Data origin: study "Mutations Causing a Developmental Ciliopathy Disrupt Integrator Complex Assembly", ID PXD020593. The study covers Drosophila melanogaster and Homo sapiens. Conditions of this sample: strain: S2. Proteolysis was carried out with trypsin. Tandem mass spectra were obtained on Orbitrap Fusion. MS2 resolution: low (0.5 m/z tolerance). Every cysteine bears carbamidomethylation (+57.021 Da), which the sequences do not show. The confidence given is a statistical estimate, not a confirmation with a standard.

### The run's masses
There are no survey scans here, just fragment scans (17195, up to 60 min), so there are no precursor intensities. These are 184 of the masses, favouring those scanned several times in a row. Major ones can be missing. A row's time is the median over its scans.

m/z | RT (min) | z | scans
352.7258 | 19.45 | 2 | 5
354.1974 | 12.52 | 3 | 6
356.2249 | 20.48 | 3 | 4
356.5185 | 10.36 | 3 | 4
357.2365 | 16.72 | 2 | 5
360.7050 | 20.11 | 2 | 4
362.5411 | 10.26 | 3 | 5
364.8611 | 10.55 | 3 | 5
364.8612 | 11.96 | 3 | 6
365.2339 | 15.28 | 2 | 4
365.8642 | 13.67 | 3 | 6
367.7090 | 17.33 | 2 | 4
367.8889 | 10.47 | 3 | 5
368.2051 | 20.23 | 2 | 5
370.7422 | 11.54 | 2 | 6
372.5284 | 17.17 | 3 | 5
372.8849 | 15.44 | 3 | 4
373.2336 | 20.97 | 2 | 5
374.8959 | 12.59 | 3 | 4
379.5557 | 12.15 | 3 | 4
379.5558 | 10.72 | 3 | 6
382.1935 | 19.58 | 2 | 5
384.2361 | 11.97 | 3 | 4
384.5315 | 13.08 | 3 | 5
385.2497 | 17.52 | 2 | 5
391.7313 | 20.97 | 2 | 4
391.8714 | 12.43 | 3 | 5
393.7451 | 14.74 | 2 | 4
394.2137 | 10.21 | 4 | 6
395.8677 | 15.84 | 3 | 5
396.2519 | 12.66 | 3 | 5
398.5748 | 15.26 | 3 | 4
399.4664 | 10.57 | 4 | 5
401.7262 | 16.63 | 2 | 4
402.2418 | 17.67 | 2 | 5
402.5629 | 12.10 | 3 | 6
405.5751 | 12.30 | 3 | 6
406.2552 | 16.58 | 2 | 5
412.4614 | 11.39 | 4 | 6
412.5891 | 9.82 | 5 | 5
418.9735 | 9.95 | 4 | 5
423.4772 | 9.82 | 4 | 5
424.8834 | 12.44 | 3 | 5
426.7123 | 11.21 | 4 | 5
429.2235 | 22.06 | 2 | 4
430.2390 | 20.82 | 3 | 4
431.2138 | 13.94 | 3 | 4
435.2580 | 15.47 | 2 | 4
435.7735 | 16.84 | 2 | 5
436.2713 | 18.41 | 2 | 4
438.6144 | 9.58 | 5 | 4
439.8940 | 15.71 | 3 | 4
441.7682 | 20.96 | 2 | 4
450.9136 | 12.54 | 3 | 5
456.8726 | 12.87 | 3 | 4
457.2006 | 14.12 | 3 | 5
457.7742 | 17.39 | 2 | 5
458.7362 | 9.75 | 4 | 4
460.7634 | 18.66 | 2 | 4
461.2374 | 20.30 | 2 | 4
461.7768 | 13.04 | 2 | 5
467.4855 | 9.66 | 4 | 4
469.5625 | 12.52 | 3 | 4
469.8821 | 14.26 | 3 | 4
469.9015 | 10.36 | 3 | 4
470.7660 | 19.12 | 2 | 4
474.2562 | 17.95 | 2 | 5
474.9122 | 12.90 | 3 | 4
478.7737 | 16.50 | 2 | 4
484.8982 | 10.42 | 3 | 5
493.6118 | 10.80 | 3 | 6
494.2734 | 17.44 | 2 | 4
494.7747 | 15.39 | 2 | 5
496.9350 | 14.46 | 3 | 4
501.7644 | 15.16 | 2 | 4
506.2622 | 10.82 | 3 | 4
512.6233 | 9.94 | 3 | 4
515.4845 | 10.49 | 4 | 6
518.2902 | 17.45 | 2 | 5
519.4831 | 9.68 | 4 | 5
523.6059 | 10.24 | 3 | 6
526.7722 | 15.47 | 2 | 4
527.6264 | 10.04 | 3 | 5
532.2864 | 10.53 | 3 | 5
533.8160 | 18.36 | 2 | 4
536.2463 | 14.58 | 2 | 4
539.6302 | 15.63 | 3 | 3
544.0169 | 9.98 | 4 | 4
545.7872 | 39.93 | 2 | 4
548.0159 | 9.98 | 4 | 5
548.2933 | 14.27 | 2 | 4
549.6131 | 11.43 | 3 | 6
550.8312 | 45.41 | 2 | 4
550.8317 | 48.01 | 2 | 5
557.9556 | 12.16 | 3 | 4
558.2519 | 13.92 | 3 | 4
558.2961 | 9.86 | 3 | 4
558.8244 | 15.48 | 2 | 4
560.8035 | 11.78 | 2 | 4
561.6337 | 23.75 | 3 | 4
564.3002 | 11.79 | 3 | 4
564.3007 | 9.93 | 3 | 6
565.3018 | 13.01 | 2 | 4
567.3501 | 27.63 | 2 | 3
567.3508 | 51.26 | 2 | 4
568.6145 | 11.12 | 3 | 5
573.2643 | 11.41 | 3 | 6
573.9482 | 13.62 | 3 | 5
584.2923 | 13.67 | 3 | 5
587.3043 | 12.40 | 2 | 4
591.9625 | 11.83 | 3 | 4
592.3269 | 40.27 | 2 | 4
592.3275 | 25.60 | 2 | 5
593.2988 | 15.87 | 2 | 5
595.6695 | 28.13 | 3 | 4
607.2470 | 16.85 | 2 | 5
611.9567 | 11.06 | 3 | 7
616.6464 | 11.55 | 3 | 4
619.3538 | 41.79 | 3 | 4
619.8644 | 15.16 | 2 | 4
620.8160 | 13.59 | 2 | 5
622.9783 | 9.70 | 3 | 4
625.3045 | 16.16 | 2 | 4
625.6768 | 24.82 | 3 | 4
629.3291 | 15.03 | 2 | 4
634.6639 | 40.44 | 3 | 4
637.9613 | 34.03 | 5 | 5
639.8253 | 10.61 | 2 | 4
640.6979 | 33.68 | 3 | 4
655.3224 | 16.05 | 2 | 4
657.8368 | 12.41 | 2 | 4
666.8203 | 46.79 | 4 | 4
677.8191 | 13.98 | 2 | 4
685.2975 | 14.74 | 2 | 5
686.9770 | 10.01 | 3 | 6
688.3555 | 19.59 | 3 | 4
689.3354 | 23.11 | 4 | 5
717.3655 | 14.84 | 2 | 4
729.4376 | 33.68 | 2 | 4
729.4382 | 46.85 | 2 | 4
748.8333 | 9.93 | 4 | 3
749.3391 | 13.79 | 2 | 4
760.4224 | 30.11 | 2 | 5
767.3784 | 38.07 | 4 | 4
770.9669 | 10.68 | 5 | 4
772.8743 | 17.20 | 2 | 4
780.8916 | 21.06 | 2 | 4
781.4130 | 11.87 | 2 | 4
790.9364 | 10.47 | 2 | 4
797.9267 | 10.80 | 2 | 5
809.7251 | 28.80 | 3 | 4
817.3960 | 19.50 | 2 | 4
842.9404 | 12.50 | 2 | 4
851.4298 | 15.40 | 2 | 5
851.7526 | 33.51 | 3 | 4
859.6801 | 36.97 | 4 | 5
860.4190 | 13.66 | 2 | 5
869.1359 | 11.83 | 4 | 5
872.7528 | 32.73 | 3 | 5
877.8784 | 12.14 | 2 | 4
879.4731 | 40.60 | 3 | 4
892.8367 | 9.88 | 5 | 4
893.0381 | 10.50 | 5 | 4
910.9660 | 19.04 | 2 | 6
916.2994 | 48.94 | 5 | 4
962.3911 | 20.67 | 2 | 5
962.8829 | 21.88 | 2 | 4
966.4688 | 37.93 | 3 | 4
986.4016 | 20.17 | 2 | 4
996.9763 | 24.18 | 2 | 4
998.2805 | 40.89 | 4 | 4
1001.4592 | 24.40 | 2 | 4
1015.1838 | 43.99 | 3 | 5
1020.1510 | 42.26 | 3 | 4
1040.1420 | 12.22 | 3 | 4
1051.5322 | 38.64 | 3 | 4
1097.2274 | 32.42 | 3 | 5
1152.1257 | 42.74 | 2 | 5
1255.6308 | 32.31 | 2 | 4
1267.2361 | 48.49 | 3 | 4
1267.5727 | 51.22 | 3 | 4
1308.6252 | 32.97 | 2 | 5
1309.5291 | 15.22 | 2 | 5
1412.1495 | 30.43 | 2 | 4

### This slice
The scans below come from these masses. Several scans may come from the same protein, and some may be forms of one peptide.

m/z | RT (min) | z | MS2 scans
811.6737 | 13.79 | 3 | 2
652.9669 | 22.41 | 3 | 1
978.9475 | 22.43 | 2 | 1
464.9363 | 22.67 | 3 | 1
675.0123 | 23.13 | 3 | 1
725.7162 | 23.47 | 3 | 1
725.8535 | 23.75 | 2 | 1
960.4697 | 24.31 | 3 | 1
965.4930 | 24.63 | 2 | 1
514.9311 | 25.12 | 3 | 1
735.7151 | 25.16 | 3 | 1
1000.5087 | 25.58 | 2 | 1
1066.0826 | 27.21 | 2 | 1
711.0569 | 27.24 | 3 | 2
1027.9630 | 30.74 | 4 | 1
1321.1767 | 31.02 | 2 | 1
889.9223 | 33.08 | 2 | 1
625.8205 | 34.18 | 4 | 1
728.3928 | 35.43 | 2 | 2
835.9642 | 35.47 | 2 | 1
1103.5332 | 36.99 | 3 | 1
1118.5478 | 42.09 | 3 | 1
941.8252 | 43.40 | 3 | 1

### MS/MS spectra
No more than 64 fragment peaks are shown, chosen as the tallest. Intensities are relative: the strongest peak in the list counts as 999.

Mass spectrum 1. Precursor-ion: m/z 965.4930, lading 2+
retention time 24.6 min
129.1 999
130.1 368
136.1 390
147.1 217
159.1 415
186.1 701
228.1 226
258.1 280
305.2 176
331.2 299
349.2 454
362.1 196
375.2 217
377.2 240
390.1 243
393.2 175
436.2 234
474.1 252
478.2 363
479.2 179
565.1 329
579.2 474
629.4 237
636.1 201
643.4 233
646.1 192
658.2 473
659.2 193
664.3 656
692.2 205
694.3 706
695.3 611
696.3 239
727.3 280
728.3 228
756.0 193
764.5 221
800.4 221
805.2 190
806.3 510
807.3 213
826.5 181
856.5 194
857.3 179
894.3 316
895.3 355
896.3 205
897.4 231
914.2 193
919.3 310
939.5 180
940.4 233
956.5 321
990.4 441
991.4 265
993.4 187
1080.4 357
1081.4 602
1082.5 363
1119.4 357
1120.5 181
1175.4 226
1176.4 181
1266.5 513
Fragment annotation: 147.1 is y1 +K, 377.2 is y3 +TE, 478.2 is y4 +T, 579.2 is y5 +T, 692.2 is y6 +I, 806.3 is y7 +N, 919.3 is y8 +I, 990.4 is y9 +A, 1119.4 is y10 +E, 1266.5 is y11 +F, 186.1 is b2 +GK, 349.2 is b3 +Y, 436.2 is b4 +S, 565.1 is b5 +E, 664.3 is b6 +V, 940.4 is b8 +FE, 129.1 is y1-H2O, 258.1 is y2-H2O, 331.2 is b3-H2O, 646.1 is b6-H2O, 993.4 is b9-H2O, 956.5 is prec-H2O++, 136.1 is imm(Y), 807.3 is y7 isotope, 991.4 is y9 isotope, 1120.5 is y10 isotope
Hits: {"GKYSEVFEAINITTTEK": "near certain"}
From: Casein kinase II subunit alpha (CkIIalpha, P08181)

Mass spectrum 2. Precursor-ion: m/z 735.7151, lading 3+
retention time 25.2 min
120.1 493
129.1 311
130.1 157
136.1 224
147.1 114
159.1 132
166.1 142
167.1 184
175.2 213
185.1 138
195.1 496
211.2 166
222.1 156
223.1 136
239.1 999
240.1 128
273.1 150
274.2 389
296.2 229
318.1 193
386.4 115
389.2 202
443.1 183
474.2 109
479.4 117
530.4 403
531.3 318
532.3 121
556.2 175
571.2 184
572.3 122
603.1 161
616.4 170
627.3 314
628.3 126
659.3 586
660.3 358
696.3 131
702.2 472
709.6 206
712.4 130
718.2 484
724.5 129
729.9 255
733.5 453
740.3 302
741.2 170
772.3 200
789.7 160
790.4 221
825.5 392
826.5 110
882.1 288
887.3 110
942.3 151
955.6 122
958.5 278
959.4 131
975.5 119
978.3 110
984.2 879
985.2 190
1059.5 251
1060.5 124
Fragment annotation: 175.2 is y1 +R, 274.2 is y2 +V, 531.3 is y4 +QE, 659.3 is y5 +K, 772.3 is y6 +I, 958.5 is y8 +GE, 1059.5 is y9 +T, 530.4 is y9++, 616.4 is y11++ +GD, 733.5 is y13++ +FS, 825.5 is y15++ +AL, 882.1 is y16++ +L, 955.6 is y17++ +F, 984.2 is y18++ +G, 702.2 is y19+++ +H, 239.1 is b2 +TH, 296.2 is b3 +G, 443.1 is b4 +F, 556.2 is b5 +L, 627.3 is b6 +A, 740.3 is b7 +L, 887.3 is b8 +F, 724.5 is y13-H2O++, 211.2 is a2, 712.4 is a7, 222.1 is b4++ or b2-NH3, 729.9 is prec-H2O+++, 120.1 is imm(F), 532.3 is y4 isotope, 628.3 is b6 isotope, 741.2 is b7 isotope, 959.4 is y8 isotope, 1060.5 is y9 isotope
Hits: {"THGFLALFSGDTGEIKQEVR": "near certain"}
From: RuvB-like helicase 2 (rept, Q9V3K3)

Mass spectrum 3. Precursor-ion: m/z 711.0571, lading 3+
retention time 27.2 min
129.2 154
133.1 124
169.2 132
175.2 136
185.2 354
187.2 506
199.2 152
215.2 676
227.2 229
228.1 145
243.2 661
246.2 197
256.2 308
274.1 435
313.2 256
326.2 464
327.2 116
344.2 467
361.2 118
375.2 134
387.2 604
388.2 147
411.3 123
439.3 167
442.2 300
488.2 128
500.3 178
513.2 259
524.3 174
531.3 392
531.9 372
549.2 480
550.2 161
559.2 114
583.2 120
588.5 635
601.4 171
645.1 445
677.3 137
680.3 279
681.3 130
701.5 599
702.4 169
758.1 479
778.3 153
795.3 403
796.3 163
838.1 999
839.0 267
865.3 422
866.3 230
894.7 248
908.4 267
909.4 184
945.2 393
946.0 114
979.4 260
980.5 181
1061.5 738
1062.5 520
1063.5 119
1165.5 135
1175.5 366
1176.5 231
Fragment annotation: 175.2 is y1 +R, 549.2 is y4 +PNY, 677.3 is y5 +K, 778.3 is y6 +T, 865.3 is y7 +S, 1061.5 is y9 +PV, 1175.5 is y10 +N, 588.5 is y10++, 645.1 is y11++ +I, 701.5 is y12++ +L, 758.1 is y13++ +L, 838.1 is y14++ +C, 559.2 is y14+++, 894.7 is y15++ +I, 945.2 is y16++ +T, 243.2 is b2 +LE, 344.2 is b3 +T, 979.4 is b17++, 326.2 is b3-H2O, 439.3 is b4-H2O, 215.2 is a2, 531.3 is y9++ or y4-H2O, 550.2 is y4 isotope, 866.3 is y7 isotope, 1062.5 is y9 isotope, 1176.5 is y10 isotope
Hits: {"LETICLLINPVSTKPNYR": "near certain"}
From: Probable U2 small nuclear ribonucleoprotein A' (U2A, Q9V4Q8)

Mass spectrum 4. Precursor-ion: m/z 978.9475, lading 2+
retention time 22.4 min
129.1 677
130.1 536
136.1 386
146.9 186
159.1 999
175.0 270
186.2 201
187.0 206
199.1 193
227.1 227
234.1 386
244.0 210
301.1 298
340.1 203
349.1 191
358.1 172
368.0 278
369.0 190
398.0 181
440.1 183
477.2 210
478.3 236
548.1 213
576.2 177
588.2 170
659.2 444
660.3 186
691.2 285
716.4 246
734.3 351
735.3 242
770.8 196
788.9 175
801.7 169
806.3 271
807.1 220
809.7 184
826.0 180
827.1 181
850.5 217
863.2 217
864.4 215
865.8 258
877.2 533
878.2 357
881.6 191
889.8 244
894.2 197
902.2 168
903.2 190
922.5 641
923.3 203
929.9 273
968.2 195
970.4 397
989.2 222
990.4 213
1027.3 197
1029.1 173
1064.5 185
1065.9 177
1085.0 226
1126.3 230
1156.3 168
Fragment annotation: 175.0 is y1 +R, 659.2 is y5, 902.2 is y7 +QD, 989.2 is y8 +S, 1126.3 is y9 +H, 716.4 is y12++ +SAF, 922.5 is y15++ +PEW, 340.1 is b3 +IPE, 478.3 is y4-H2O, 970.4 is prec-H2O++, 136.1 is imm(Y), 159.1 is imm(W), 660.3 is y5 isotope
Hits: {"IPEWSAFHSQDYGYTR": "near certain"}
From: Purple acid phosphatase (Dmel\CG1637, X2JB52)

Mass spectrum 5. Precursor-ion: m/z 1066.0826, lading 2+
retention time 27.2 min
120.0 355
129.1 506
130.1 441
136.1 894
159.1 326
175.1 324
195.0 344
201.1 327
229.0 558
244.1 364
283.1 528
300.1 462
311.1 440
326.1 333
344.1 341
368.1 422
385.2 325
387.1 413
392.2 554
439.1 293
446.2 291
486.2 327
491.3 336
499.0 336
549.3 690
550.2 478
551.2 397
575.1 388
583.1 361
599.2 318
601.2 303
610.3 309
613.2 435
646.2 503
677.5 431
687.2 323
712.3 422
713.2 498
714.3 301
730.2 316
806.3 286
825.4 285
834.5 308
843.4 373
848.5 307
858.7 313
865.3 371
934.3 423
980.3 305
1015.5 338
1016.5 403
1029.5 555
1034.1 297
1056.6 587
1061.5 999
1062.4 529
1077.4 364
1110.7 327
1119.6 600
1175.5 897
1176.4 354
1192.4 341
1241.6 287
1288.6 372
Same neutral mass as scan 3, at another charge and at about the same time. Recurring here: scan 3's b3, y1, y4, y5, y7, y9 and y10.
Fragment annotation: 175.1 is y1 +R, 549.3 is y4 +PNY, 677.5 is y5 +K, 865.3 is y7 +ST, 1061.5 is y9 +PV, 1175.5 is y10 +N, 1288.6 is y11 +I, 344.1 is b3 +LET, 730.2 is b6 +ICL, 843.4 is b7 +L, 326.1 is b3-H2O, 439.1 is b4-H2O, 599.2 is b5-H2O, 712.3 is b6-H2O, 825.4 is b7-H2O, 136.1 is imm(Y), 1062.4 is y9 isotope, 1176.4 is y10 isotope
Hits: {"LETICLLINPVSTKPNYR": "near certain"}
From: Probable U2 small nuclear ribonucleoprotein A' (U2A, Q9V4Q8)

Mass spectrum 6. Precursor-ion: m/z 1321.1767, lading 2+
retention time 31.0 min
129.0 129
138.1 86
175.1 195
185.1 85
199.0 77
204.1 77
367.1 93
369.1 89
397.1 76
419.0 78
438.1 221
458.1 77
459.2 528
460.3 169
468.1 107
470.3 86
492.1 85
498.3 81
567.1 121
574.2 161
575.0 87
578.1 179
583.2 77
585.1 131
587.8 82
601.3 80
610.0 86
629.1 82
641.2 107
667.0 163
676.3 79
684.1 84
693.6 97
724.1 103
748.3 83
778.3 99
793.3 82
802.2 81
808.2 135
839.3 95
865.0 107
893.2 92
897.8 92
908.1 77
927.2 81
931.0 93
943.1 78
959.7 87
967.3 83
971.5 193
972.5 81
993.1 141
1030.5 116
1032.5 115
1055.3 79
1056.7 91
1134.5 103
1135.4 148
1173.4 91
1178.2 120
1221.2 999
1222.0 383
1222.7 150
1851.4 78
Fragment annotation: 175.1 is y1 +R, 459.2 is y4 +GQV, 574.2 is y5 +D, 971.5 is y9, 1134.5 is y10 +Y, 1221.2 is y23++, 492.1 is b5-H2O, 367.1 is a4, 460.3 is y4 isotope, 972.5 is y9 isotope
Hits: {"SLPPDQEVGAVSVVEYGQLVDGQVR": "very likely"}
From: Purple acid phosphatase (Dmel\CG1637, X2JB52)

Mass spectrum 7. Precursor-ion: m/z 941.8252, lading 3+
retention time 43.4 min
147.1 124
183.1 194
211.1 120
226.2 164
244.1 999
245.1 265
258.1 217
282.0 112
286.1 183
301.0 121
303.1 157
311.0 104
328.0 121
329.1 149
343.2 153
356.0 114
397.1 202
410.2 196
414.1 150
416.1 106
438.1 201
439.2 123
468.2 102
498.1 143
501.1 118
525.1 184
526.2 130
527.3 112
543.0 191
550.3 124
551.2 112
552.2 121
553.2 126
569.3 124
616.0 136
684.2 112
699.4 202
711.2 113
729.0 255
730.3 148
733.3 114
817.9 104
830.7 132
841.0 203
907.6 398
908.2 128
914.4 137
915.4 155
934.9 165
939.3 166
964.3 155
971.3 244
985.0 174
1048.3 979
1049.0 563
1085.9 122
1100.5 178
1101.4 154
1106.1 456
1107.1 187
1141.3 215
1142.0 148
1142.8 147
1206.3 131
Fragment annotation: 147.1 is y1 +K, 244.1 is y2 +P, 343.2 is y3 +V, 699.4 is y6 +INE, 1100.5 is y9 +HTY, 907.6 is y16++, 1048.3 is y19++ +PIA, 1106.1 is y20++ +D, 1141.3 is y21++ +A, 286.1 is b3 +LGD, 414.1 is b4 +Q, 543.0 is b5 +E, 939.3 is b9, 397.1 is b4-NH3, 525.1 is b5-H2O, 711.2 is b7-H2O, 258.1 is a3, 1101.4 is y9 isotope
Hits: {"LGDQEADPIAGVISIMLHTYINEVPK": "very likely"}
From: Centromere/kinetochore protein zw10 (Zw10, Q9W4X9)

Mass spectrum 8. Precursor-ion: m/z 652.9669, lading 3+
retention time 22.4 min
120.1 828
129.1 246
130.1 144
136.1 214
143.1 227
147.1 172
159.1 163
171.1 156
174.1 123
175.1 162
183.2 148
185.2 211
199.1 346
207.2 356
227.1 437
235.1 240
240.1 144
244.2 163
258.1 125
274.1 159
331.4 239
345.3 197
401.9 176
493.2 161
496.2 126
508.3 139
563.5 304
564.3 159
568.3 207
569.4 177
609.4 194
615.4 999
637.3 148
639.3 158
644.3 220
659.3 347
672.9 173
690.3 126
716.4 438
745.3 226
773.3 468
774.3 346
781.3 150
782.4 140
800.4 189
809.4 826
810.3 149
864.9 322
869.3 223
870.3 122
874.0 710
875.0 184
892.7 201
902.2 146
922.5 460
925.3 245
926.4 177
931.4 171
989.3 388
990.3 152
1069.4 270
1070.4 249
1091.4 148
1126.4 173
Same neutral mass as scan 4, at another charge and at about the same time. The peaks in common include that scan's y1, y5, y7, y8, y9, y12++ and y15++.
Fragment annotation: 175.1 is y1 +R, 496.2 is y4 +GYT, 659.3 is y5 +Y, 902.2 is y7 +QD, 989.3 is y8 +S, 1126.4 is y9 +H, 563.5 is y9++, 637.3 is y10++ +F, 672.9 is y11++ +A, 716.4 is y12++ +S, 809.4 is y13++ +W, 874.0 is y14++ +E, 922.5 is y15++ +P, 615.4 is y15+++, 258.1 is y2-H2O, 183.2 is a2, 120.1 is imm(F), 136.1 is imm(Y), 159.1 is imm(W), 990.3 is y8 isotope
Hits: {"IPEWSAFHSQDYGYTR": "near certain"}
From: Purple acid phosphatase (Dmel\CG1637, X2JB52)

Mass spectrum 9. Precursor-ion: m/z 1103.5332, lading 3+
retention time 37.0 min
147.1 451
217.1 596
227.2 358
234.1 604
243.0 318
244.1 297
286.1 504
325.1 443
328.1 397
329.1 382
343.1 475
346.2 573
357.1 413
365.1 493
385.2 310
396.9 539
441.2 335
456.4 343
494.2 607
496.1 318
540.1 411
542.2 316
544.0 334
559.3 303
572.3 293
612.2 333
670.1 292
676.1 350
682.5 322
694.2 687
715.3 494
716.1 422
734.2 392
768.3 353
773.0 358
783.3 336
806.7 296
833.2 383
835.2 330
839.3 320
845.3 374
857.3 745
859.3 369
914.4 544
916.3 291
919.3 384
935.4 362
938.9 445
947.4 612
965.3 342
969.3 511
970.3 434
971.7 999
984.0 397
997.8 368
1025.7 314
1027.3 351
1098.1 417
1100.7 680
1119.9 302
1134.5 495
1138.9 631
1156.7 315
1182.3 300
Fragment annotation: 147.1 is y1 +K, 234.1 is y2 +S, 365.1 is y3 +M, 494.2 is y4 +E, 694.2 is y6 +SL, 857.3 is y7 +Y, 947.4 is y17++, 997.8 is y18++ +T, 286.1 is b3 +TAI, 357.1 is b4 +A, 715.3 is b8, 914.4 is b10 +QA
Hits: {"TAIAVGMAQALGTETPFTSMSGSEIYSLEMSK": "very likely"}
From: RuvB-like helicase 2 (rept, Q9V3K3)

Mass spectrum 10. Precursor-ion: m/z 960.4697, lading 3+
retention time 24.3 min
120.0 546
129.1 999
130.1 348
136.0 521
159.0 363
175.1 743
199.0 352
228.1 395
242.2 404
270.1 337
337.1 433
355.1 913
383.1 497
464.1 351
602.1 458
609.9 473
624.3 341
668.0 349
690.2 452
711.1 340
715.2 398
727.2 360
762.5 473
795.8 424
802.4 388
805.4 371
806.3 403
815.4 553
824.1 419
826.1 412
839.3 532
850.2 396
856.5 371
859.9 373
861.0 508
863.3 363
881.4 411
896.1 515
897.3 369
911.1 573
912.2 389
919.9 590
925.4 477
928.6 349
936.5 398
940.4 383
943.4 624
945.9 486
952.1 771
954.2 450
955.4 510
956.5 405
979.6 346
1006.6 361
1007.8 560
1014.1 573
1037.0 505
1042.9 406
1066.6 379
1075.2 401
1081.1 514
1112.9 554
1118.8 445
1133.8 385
Fragment annotation: none
Hits: unidentified

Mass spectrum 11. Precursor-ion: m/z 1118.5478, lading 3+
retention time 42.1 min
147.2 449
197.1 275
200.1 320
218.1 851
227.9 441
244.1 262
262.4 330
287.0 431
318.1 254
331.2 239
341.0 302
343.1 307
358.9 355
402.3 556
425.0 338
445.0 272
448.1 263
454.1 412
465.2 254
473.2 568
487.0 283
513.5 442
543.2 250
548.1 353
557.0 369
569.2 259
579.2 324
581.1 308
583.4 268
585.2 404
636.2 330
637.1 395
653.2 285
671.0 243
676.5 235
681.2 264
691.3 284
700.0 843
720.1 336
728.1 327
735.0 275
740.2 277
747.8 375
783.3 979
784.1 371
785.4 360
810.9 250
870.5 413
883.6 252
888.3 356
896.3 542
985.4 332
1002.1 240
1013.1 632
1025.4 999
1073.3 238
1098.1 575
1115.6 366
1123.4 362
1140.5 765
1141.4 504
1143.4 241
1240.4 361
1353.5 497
Fragment annotation: 147.2 is y1 +K, 218.1 is y2 +A, 331.2 is y3 +I, 402.3 is y4 +A, 473.2 is y5 +A, 636.2 is y6 +Y, 783.3 is y7 +F, 896.3 is y8 +L, 1025.4 is y9 +E, 1140.5 is y10 +D, 1353.5 is y12 +NV, 1013.1 is y19++, 287.0 is b3 +TNA, 548.1 is b6 +SSS, 888.3 is b18++, 200.1 is y2-H2O, 784.1 is y7 isotope, 1141.4 is y10 isotope
Hits: {"TNASSSYETATDTSLSGTLLNVDELFYAAIAK": "very likely"}
From: LD08056p (sip2, Q7KTL5)

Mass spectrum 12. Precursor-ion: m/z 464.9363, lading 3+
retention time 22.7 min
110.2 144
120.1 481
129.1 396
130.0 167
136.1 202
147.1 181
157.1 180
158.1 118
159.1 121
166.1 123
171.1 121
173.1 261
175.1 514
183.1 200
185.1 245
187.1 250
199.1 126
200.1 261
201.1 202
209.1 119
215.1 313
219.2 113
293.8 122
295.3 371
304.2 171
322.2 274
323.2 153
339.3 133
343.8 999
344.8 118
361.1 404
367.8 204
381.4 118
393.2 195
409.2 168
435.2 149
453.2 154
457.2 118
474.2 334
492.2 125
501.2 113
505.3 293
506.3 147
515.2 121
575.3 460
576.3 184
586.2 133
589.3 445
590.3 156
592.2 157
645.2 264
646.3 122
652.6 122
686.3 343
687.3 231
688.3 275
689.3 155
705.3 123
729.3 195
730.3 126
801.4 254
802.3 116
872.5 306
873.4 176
Fragment annotation: 175.1 is y1 +R, 304.2 is y2 +E, 361.1 is y3 +G, 474.2 is y4 +L, 575.3 is y5 +T, 688.3 is y6 +L, 872.5 is y8 +AL, 505.3 is y9++ +H, 200.1 is b2 +AQ, 592.2 is b6, 705.3 is b7 +L, 157.1 is y1-H2O, 457.2 is y4-NH3, 801.4 is y7 or b8-NH3, 576.3 is y5 isotope, 689.3 is y6 isotope, 873.4 is y8 isotope
Hits: {"AQALHALLTLGER": "near certain"}
From: Integrator complex subunit 4 (IntS4, Q9W3E1)

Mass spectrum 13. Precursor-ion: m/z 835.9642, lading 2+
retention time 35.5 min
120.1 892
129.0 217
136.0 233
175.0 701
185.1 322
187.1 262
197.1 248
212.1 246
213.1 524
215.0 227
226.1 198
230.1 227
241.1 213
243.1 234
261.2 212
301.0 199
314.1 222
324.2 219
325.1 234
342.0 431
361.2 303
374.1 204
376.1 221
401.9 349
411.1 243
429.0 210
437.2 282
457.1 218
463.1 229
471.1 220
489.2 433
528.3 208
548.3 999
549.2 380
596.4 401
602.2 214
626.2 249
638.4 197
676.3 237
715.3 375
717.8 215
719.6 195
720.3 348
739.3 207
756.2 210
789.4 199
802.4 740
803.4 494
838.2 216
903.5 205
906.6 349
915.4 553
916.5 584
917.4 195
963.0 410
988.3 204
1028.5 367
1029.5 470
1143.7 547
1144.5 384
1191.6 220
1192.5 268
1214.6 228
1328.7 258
Fragment annotation: 175.0 is y1 +R, 361.2 is y2 +W, 489.2 is y3 +Q, 602.2 is y4 +L, 715.3 is y5 +L, 802.4 is y6 +S, 915.4 is y7 +L, 1028.5 is y8 +L, 1143.7 is y9 +D, 1214.6 is y10 +A, 1328.7 is y11 +N, 215.0 is b2 +LT, 457.1 is b4 +QN, 528.3 is b5 +A, 756.2 is b7 +DL, 471.1 is y3-H2O, 197.1 is b2-H2O, 325.1 is b3-H2O, 626.2 is b6-NH3, 739.3 is b7-NH3, 187.1 is a2, 429.0 is a4, 803.4 is y6 isotope, 1144.5 is y9 isotope
Hits: {"LTQNADLLSLLQWR": "near certain"}
From: Sponge, isoform E (spg, Q9VAS8)

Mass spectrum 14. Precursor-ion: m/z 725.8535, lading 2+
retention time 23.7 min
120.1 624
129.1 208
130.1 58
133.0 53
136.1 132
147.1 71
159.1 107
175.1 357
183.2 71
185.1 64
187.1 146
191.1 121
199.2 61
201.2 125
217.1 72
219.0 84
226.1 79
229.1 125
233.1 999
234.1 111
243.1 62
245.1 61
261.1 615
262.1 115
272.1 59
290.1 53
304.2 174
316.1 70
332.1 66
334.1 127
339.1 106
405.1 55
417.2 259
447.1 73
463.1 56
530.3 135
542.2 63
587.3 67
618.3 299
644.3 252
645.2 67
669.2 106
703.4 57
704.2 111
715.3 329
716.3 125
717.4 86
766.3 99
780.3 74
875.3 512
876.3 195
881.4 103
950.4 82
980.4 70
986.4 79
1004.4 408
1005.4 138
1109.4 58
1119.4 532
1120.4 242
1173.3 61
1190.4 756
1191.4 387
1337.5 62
Fragment annotation: 175.1 is y1 +R, 417.2 is y3 +LE, 530.3 is y4 +I, 644.3 is y5 +N, 715.3 is y6 +A, 875.3 is y7 +C, 1004.4 is y8 +E, 1119.4 is y9 +D, 1190.4 is y10 +A, 1337.5 is y11 +F, 669.2 is y11++, 261.1 is b2 +IF, 332.1 is b3 +A, 447.1 is b4 +D, 986.4 is y8-H2O, 1173.3 is y10-NH3, 243.1 is b2-H2O, 233.1 is a2, 304.2 is a3 or y2, 120.1 is imm(F), 645.2 is y5 isotope, 716.3 is y6 isotope, 876.3 is y7 isotope, 1005.4 is y8 isotope, 1120.4 is y9 isotope, 1191.4 is y10 isotope
Hits: {"IFADECANILER": "near certain"}
From: Protein suppressor of forked (su(f), P25991)

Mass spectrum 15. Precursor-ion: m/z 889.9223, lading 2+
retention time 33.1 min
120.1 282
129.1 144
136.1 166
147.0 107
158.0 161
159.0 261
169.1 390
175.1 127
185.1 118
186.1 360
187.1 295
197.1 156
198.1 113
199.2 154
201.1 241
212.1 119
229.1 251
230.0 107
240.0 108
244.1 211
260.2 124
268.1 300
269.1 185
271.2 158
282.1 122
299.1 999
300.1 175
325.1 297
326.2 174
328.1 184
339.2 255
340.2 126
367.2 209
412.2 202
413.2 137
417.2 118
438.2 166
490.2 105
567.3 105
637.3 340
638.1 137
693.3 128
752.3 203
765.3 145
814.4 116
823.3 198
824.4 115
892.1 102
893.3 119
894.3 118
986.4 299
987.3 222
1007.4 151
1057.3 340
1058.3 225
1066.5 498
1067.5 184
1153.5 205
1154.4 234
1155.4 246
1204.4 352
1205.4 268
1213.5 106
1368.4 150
Fragment annotation: 175.1 is y1 +R, 490.2 is y4 +EEG, 637.3 is y5 +F, 752.3 is y6 +D, 823.3 is y7 +A, 986.4 is y8 +Y, 1057.3 is y9 +A, 1204.4 is y10 +F, 186.1 is b2 +NA, 299.1 is b3 +L, 412.2 is b4 +L, 169.1 is b2-NH3, 282.1 is b3-NH3, 271.2 is a3, 158.0 is a2 or y1-NH3, 120.1 is imm(F), 136.1 is imm(Y), 638.1 is y5 isotope, 824.4 is y7 isotope, 987.3 is y8 isotope, 1058.3 is y9 isotope, 1205.4 is y10 isotope
Hits: {"NALLYFAYADFEEGR": "near certain"}
From: Protein suppressor of forked (su(f), P25991)

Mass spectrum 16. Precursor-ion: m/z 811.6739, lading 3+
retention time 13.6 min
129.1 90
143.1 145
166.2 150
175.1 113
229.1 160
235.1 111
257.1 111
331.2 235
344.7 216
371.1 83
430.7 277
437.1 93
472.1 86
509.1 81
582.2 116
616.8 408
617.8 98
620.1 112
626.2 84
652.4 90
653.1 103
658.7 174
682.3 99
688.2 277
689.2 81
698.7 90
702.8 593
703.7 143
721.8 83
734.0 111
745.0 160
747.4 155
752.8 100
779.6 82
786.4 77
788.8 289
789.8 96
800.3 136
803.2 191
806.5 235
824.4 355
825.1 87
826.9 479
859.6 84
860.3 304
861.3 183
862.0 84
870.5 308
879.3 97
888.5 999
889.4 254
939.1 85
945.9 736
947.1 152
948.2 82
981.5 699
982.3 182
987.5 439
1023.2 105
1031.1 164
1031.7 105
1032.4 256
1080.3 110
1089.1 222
Fragment annotation: 175.1 is y1 +R, 331.2 is y2 +R, 166.2 is y2++, 688.2 is y6, 344.7 is y6++, 803.2 is y7 +N[Deamidated], 860.3 is y8 +G, 430.7 is y8++, 616.8 is y11++ +WAD, 702.8 is y13++ +GD, 788.8 is y15++ +GD, 824.4 is y16++ +A, 888.5 is y18++ +GA, 945.9 is y19++ +D, 981.5 is y20++ +A, 1032.4 is y21++ +T, 1089.1 is y22++ +N, 143.1 is b2 +AA, 257.1 is b3 +N, 371.1 is b4 +N, 472.1 is b5 +T, 229.1 is a3, 689.2 is y6 isotope, 861.3 is y8 isotope
Hits: {"AANNTADGAAGDGDWADGN[Deamidated]GNADRR": "very likely"}
From: Protein lingerer (lig, Q86S05)

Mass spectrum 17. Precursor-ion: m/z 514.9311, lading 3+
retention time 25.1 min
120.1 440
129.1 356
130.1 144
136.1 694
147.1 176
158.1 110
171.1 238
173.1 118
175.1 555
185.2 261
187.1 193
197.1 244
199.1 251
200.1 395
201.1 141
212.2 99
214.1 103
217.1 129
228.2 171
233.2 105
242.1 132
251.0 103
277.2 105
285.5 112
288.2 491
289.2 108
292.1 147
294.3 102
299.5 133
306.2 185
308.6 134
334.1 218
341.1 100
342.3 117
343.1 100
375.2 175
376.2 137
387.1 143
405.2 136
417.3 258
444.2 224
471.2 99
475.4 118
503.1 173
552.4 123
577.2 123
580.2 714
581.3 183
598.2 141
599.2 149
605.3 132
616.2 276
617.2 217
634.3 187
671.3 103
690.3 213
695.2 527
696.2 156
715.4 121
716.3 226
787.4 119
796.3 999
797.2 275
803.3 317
Fragment annotation: 175.1 is y1 +R, 288.2 is y2 +I, 417.3 is y3 +E, 580.2 is y4 +Y, 695.2 is y5 +D, 796.3 is y6 +T, 242.1 is b2 +QL, 405.2 is b3 +Y, 634.3 is b5 +QT, 158.1 is y1-NH3, 387.1 is b3-H2O, 214.1 is a2, 136.1 is imm(Y), 581.3 is y4 isotope, 696.2 is y5 isotope, 797.2 is y6 isotope
Hits: {"QLYQTLTDYEIR": "near certain"}
From: Casein kinase II subunit alpha (CkIIalpha, P08181)

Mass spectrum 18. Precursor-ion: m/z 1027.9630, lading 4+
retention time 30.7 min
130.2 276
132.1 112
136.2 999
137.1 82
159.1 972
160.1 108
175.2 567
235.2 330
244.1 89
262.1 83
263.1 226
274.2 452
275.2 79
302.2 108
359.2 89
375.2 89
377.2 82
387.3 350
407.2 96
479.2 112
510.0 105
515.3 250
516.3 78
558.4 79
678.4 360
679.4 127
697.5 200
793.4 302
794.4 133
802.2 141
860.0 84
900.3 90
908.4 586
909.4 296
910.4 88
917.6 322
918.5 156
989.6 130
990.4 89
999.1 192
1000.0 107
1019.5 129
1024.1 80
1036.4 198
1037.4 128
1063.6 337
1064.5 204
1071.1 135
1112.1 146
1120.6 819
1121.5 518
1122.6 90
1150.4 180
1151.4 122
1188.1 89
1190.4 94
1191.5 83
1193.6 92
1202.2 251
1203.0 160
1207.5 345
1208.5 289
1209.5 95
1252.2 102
Fragment annotation: 175.2 is y1 +R, 274.2 is y2 +V, 387.3 is y3 +L, 515.3 is y4 +Q, 678.4 is y5 +Y, 793.4 is y6 +D, 908.4 is y7 +D, 1036.4 is y8 +Q, 1150.4 is y9 +N, 1207.5 is y10 +G, 697.5 is y11++ +W, 263.1 is b2 +VY, 479.2 is b4 +TD, 860.0 is b14++, 917.6 is b15++ +D, 999.1 is b16++ +Y, 1063.6 is b17++ +E, 1120.6 is b18++ +N, 1202.2 is b19++ +Y, 235.2 is a2, 136.2 is imm(Y), 159.1 is imm(W), 516.3 is y4 isotope, 679.4 is y5 isotope, 794.4 is y6 isotope, 909.4 is y7 isotope, 1037.4 is y8 isotope, 1151.4 is y9 isotope, 1208.5 is y10 isotope
Hits: {"VYTDVNAHKPDEYWDYENYVVDWGNQDDYQLVR": "near certain"}
From: Casein kinase II subunit alpha (CkIIalpha, P08181)

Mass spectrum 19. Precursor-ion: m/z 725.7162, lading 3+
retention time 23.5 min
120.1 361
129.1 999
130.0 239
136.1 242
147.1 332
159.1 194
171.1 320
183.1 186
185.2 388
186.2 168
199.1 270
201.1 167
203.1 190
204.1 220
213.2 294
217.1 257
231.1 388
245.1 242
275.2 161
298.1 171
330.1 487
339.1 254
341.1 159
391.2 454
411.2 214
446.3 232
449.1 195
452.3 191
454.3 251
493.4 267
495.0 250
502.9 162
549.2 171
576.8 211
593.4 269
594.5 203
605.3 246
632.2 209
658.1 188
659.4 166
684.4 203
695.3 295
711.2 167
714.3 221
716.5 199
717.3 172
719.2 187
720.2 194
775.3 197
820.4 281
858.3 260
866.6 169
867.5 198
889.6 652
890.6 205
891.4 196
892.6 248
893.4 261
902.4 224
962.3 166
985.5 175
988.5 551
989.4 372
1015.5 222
Fragment annotation: 147.1 is y1 +K, 391.2 is y3 +PF, 605.3 is y10++, 684.4 is y12++ +TG, 889.6 is y16++, 593.4 is y16+++, 988.5 is y18++ +PT, 695.3 is b7, 714.3 is b14++, 893.4 is b17++ +KDD, 129.1 is y1-H2O, 183.1 is b2-NH3, 120.1 is imm(F)
Hits: {"KAPTPSLITGPTDFKDDPFK": "near certain"}
From: Epidermal growth factor receptor pathway substrate clone 15, isoform A (Eps-15, Q9W111)

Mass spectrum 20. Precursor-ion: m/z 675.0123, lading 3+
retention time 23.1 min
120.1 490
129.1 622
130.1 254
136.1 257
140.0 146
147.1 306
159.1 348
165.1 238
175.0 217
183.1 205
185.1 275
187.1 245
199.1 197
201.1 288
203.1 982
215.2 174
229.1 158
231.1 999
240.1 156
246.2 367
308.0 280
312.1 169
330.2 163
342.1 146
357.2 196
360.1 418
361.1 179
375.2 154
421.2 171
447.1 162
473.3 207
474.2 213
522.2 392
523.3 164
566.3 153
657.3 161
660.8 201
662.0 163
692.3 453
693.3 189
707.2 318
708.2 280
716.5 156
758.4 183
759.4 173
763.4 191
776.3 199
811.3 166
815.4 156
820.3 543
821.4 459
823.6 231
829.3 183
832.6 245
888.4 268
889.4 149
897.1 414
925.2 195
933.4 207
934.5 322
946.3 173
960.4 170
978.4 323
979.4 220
Fragment annotation: 147.1 is y1 +K, 246.2 is y2 +V, 375.2 is y3 +E, 522.2 is y4 +F, 692.3 is y6 +GL, 763.4 is y7 +A, 820.3 is y8 +G, 978.4 is y10 +GT, 660.8 is y13++ +KDV, 776.3 is y15++ +TE, 832.6 is y16++ +L, 897.1 is y17++ +E, 231.1 is b2 +TE, 360.1 is b3 +E, 946.3 is b8, 129.1 is y1-H2O, 229.1 is y2-NH3, 357.2 is y3-H2O, 342.1 is b3-H2O, 657.3 is b13-H2O++, 203.1 is a2, 120.1 is imm(F), 693.3 is y6 isotope, 979.4 is y10 isotope
Hits: {"TEELTEKDVGTGAGLFEVK": "near certain"}
From: T-complex protein 1 subunit gamma (CCT3, P48605)

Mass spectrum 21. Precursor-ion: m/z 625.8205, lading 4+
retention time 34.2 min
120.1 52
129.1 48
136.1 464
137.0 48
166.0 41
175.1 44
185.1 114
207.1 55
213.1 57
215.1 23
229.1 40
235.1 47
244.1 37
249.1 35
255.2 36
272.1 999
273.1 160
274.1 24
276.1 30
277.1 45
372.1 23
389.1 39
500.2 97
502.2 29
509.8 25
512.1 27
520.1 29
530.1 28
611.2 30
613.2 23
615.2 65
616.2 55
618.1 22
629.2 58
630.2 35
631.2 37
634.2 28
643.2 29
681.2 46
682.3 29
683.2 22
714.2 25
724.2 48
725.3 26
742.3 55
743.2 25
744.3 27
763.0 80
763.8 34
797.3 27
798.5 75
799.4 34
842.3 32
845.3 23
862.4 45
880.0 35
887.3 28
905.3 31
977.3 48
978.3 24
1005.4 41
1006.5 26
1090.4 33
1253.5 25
Fragment annotation: 175.1 is y1 +R, 272.1 is y2 +P, 615.2 is y5 +DLD, 842.3 is y7 +NI, 1005.4 is y8 +Y, 681.2 is y11++ +LDK, 763.0 is y12++ +Y, 798.5 is y13++ +A, 880.0 is y14++ +Y, 213.1 is b2 +VL, 629.2 is b6, 742.3 is b7 +L, 905.3 is b8 +Y, 611.2 is b6-H2O, 185.1 is a2, 500.2 is y4 or b5, 136.1 is imm(Y), 743.2 is b7 isotope, 1006.5 is y8 isotope
Hits: {"VLGTEELYAYLDKYNIDLDPR": "near certain"}
From: Casein kinase II subunit alpha (CkIIalpha, P08181)

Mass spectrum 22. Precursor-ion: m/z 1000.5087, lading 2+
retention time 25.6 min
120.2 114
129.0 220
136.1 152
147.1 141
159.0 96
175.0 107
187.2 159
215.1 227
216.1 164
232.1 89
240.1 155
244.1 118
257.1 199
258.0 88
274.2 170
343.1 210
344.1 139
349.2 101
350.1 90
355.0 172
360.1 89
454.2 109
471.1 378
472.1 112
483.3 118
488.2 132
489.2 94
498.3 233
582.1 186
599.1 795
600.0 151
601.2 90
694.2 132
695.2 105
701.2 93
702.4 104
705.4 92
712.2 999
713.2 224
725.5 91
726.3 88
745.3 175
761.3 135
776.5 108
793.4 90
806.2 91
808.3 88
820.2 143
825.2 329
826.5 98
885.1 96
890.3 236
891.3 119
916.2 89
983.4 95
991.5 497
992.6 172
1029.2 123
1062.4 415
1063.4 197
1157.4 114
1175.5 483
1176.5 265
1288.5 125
Fragment annotation: 147.1 is y1 +K, 498.3 is y4 +HTI, 890.3 is y8, 1062.4 is y10 +AT, 1175.5 is y11 +L, 1288.5 is y12 +I, 215.1 is b2 +[Acetyl]-GD, 471.1 is b4 +QQ, 599.1 is b5 +Q, 712.2 is b6 +L, 825.2 is b7 +I, 129.0 is y1-H2O, 582.1 is b5-NH3, 694.2 is b6-H2O, 808.3 is b7-NH3, 343.1 is b3 or y3-H2O, 136.1 is imm(Y), 472.1 is b4 isotope, 600.0 is b5 isotope, 713.2 is b6 isotope, 891.3 is y8 isotope, 1063.4 is y10 isotope, 1176.5 is y11 isotope
Hits: {"[Acetyl]-GDQQQLILATGGYDHTIK": "near certain"}
From: Protein LST8 homolog (Lst8, Q9W328)

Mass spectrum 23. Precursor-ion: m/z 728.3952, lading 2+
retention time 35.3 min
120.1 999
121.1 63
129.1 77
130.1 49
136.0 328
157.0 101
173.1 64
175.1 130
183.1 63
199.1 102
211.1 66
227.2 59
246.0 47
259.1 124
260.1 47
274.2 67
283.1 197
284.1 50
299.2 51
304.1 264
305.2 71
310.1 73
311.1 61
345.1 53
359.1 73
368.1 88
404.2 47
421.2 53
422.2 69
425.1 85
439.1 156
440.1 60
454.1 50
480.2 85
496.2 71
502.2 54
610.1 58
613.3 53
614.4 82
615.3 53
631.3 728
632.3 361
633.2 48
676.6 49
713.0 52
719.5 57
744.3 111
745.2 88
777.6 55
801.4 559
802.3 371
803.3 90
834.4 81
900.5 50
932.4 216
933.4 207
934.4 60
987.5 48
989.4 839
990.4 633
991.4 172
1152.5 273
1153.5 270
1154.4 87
Fragment annotation: 175.1 is y1 +R, 274.2 is y2 +V, 421.2 is y3 +F, 631.3 is y5 +PL, 744.3 is y6 +L, 801.4 is y7 +G, 932.4 is y8 +M, 989.4 is y9 +G, 1152.5 is y10 +Y, 157.0 is b2 +VG, 304.1 is b3 +F, 404.2 is y3-NH3, 613.3 is y5-H2O, 129.1 is a2, 439.1 is a4, 496.2 is a5, 120.1 is imm(F), 136.0 is imm(Y), 632.3 is y5 isotope, 802.3 is y7 isotope, 990.4 is y9 isotope
Hits: {"VGFYGMGLPLFVR": "near certain"}
From: Sponge, isoform E (spg, Q9VAS8)

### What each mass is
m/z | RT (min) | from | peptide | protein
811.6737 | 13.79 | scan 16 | AANNTADGAAGDGDWADGN[Deamidated]GNADRR | lig
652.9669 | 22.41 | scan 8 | IPEWSAFHSQDYGYTR | Purple acid phosphatase (X2JB52)
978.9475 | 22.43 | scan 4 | IPEWSAFHSQDYGYTR | Purple acid phosphatase (X2JB52)
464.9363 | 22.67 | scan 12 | AQALHALLTLGER | IntS4
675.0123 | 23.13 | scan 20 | TEELTEKDVGTGAGLFEVK | CCT3
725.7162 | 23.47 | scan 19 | KAPTPSLITGPTDFKDDPFK | Eps-15
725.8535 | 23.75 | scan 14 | IFADECANILER | su(f)
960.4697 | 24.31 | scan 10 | unknown | -
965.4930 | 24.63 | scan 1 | GKYSEVFEAINITTTEK | CkIIalpha
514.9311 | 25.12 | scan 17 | QLYQTLTDYEIR | CkIIalpha
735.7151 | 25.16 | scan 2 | THGFLALFSGDTGEIKQEVR | rept
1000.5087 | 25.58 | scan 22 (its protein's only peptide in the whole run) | [Acetyl]-GDQQQLILATGGYDHTIK | Lst8 (rests on one peptide)
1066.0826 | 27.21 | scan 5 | LETICLLINPVSTKPNYR | U2A
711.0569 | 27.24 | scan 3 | LETICLLINPVSTKPNYR | U2A
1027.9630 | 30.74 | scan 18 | VYTDVNAHKPDEYWDYENYVVDWGNQDDYQLVR | CkIIalpha
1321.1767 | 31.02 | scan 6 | SLPPDQEVGAVSVVEYGQLVDGQVR | Purple acid phosphatase (X2JB52)
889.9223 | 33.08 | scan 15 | NALLYFAYADFEEGR | su(f)
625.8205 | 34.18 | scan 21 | VLGTEELYAYLDKYNIDLDPR | CkIIalpha
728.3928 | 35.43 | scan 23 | VGFYGMGLPLFVR | spg
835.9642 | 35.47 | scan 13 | LTQNADLLSLLQWR | spg
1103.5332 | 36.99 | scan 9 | TAIAVGMAQALGTETPFTSMSGSEIYSLEMSK | rept
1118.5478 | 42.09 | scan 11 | TNASSSYETATDTSLSGTLLNVDELFYAAIAK | sip2
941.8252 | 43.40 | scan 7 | LGDQEADPIAGVISIMLHTYINEVPK | Zw10

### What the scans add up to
- Scans 1, 17, 18 and 21: 4 peptides of Casein kinase II subunit alpha (CkIIalpha, P08181). These scans cover residues 9-41, 46-62, 121-132 and 246-266 of its 336 residues.
- Scans 2 and 9: 2 peptides of RuvB-like helicase 2 (rept, Q9V3K3). These scans cover residues 80-111 and 250-269 of its 481 residues.
- Scans 4, 6 and 8: 2 peptides of Purple acid phosphatase (Dmel\CG1637, X2JB52). These scans cover residues 62-86 and 406-421 of its 459 residues.
- Scans 13 and 23: 2 peptides of Sponge, isoform E (spg, Q9VAS8). These scans cover residues 594-607 and 1339-1351 of its 2187 residues.
- Scans 14 and 15: 2 peptides of Protein suppressor of forked (su(f), P25991). These scans cover residues 352-363 and 372-386 of its 765 residues.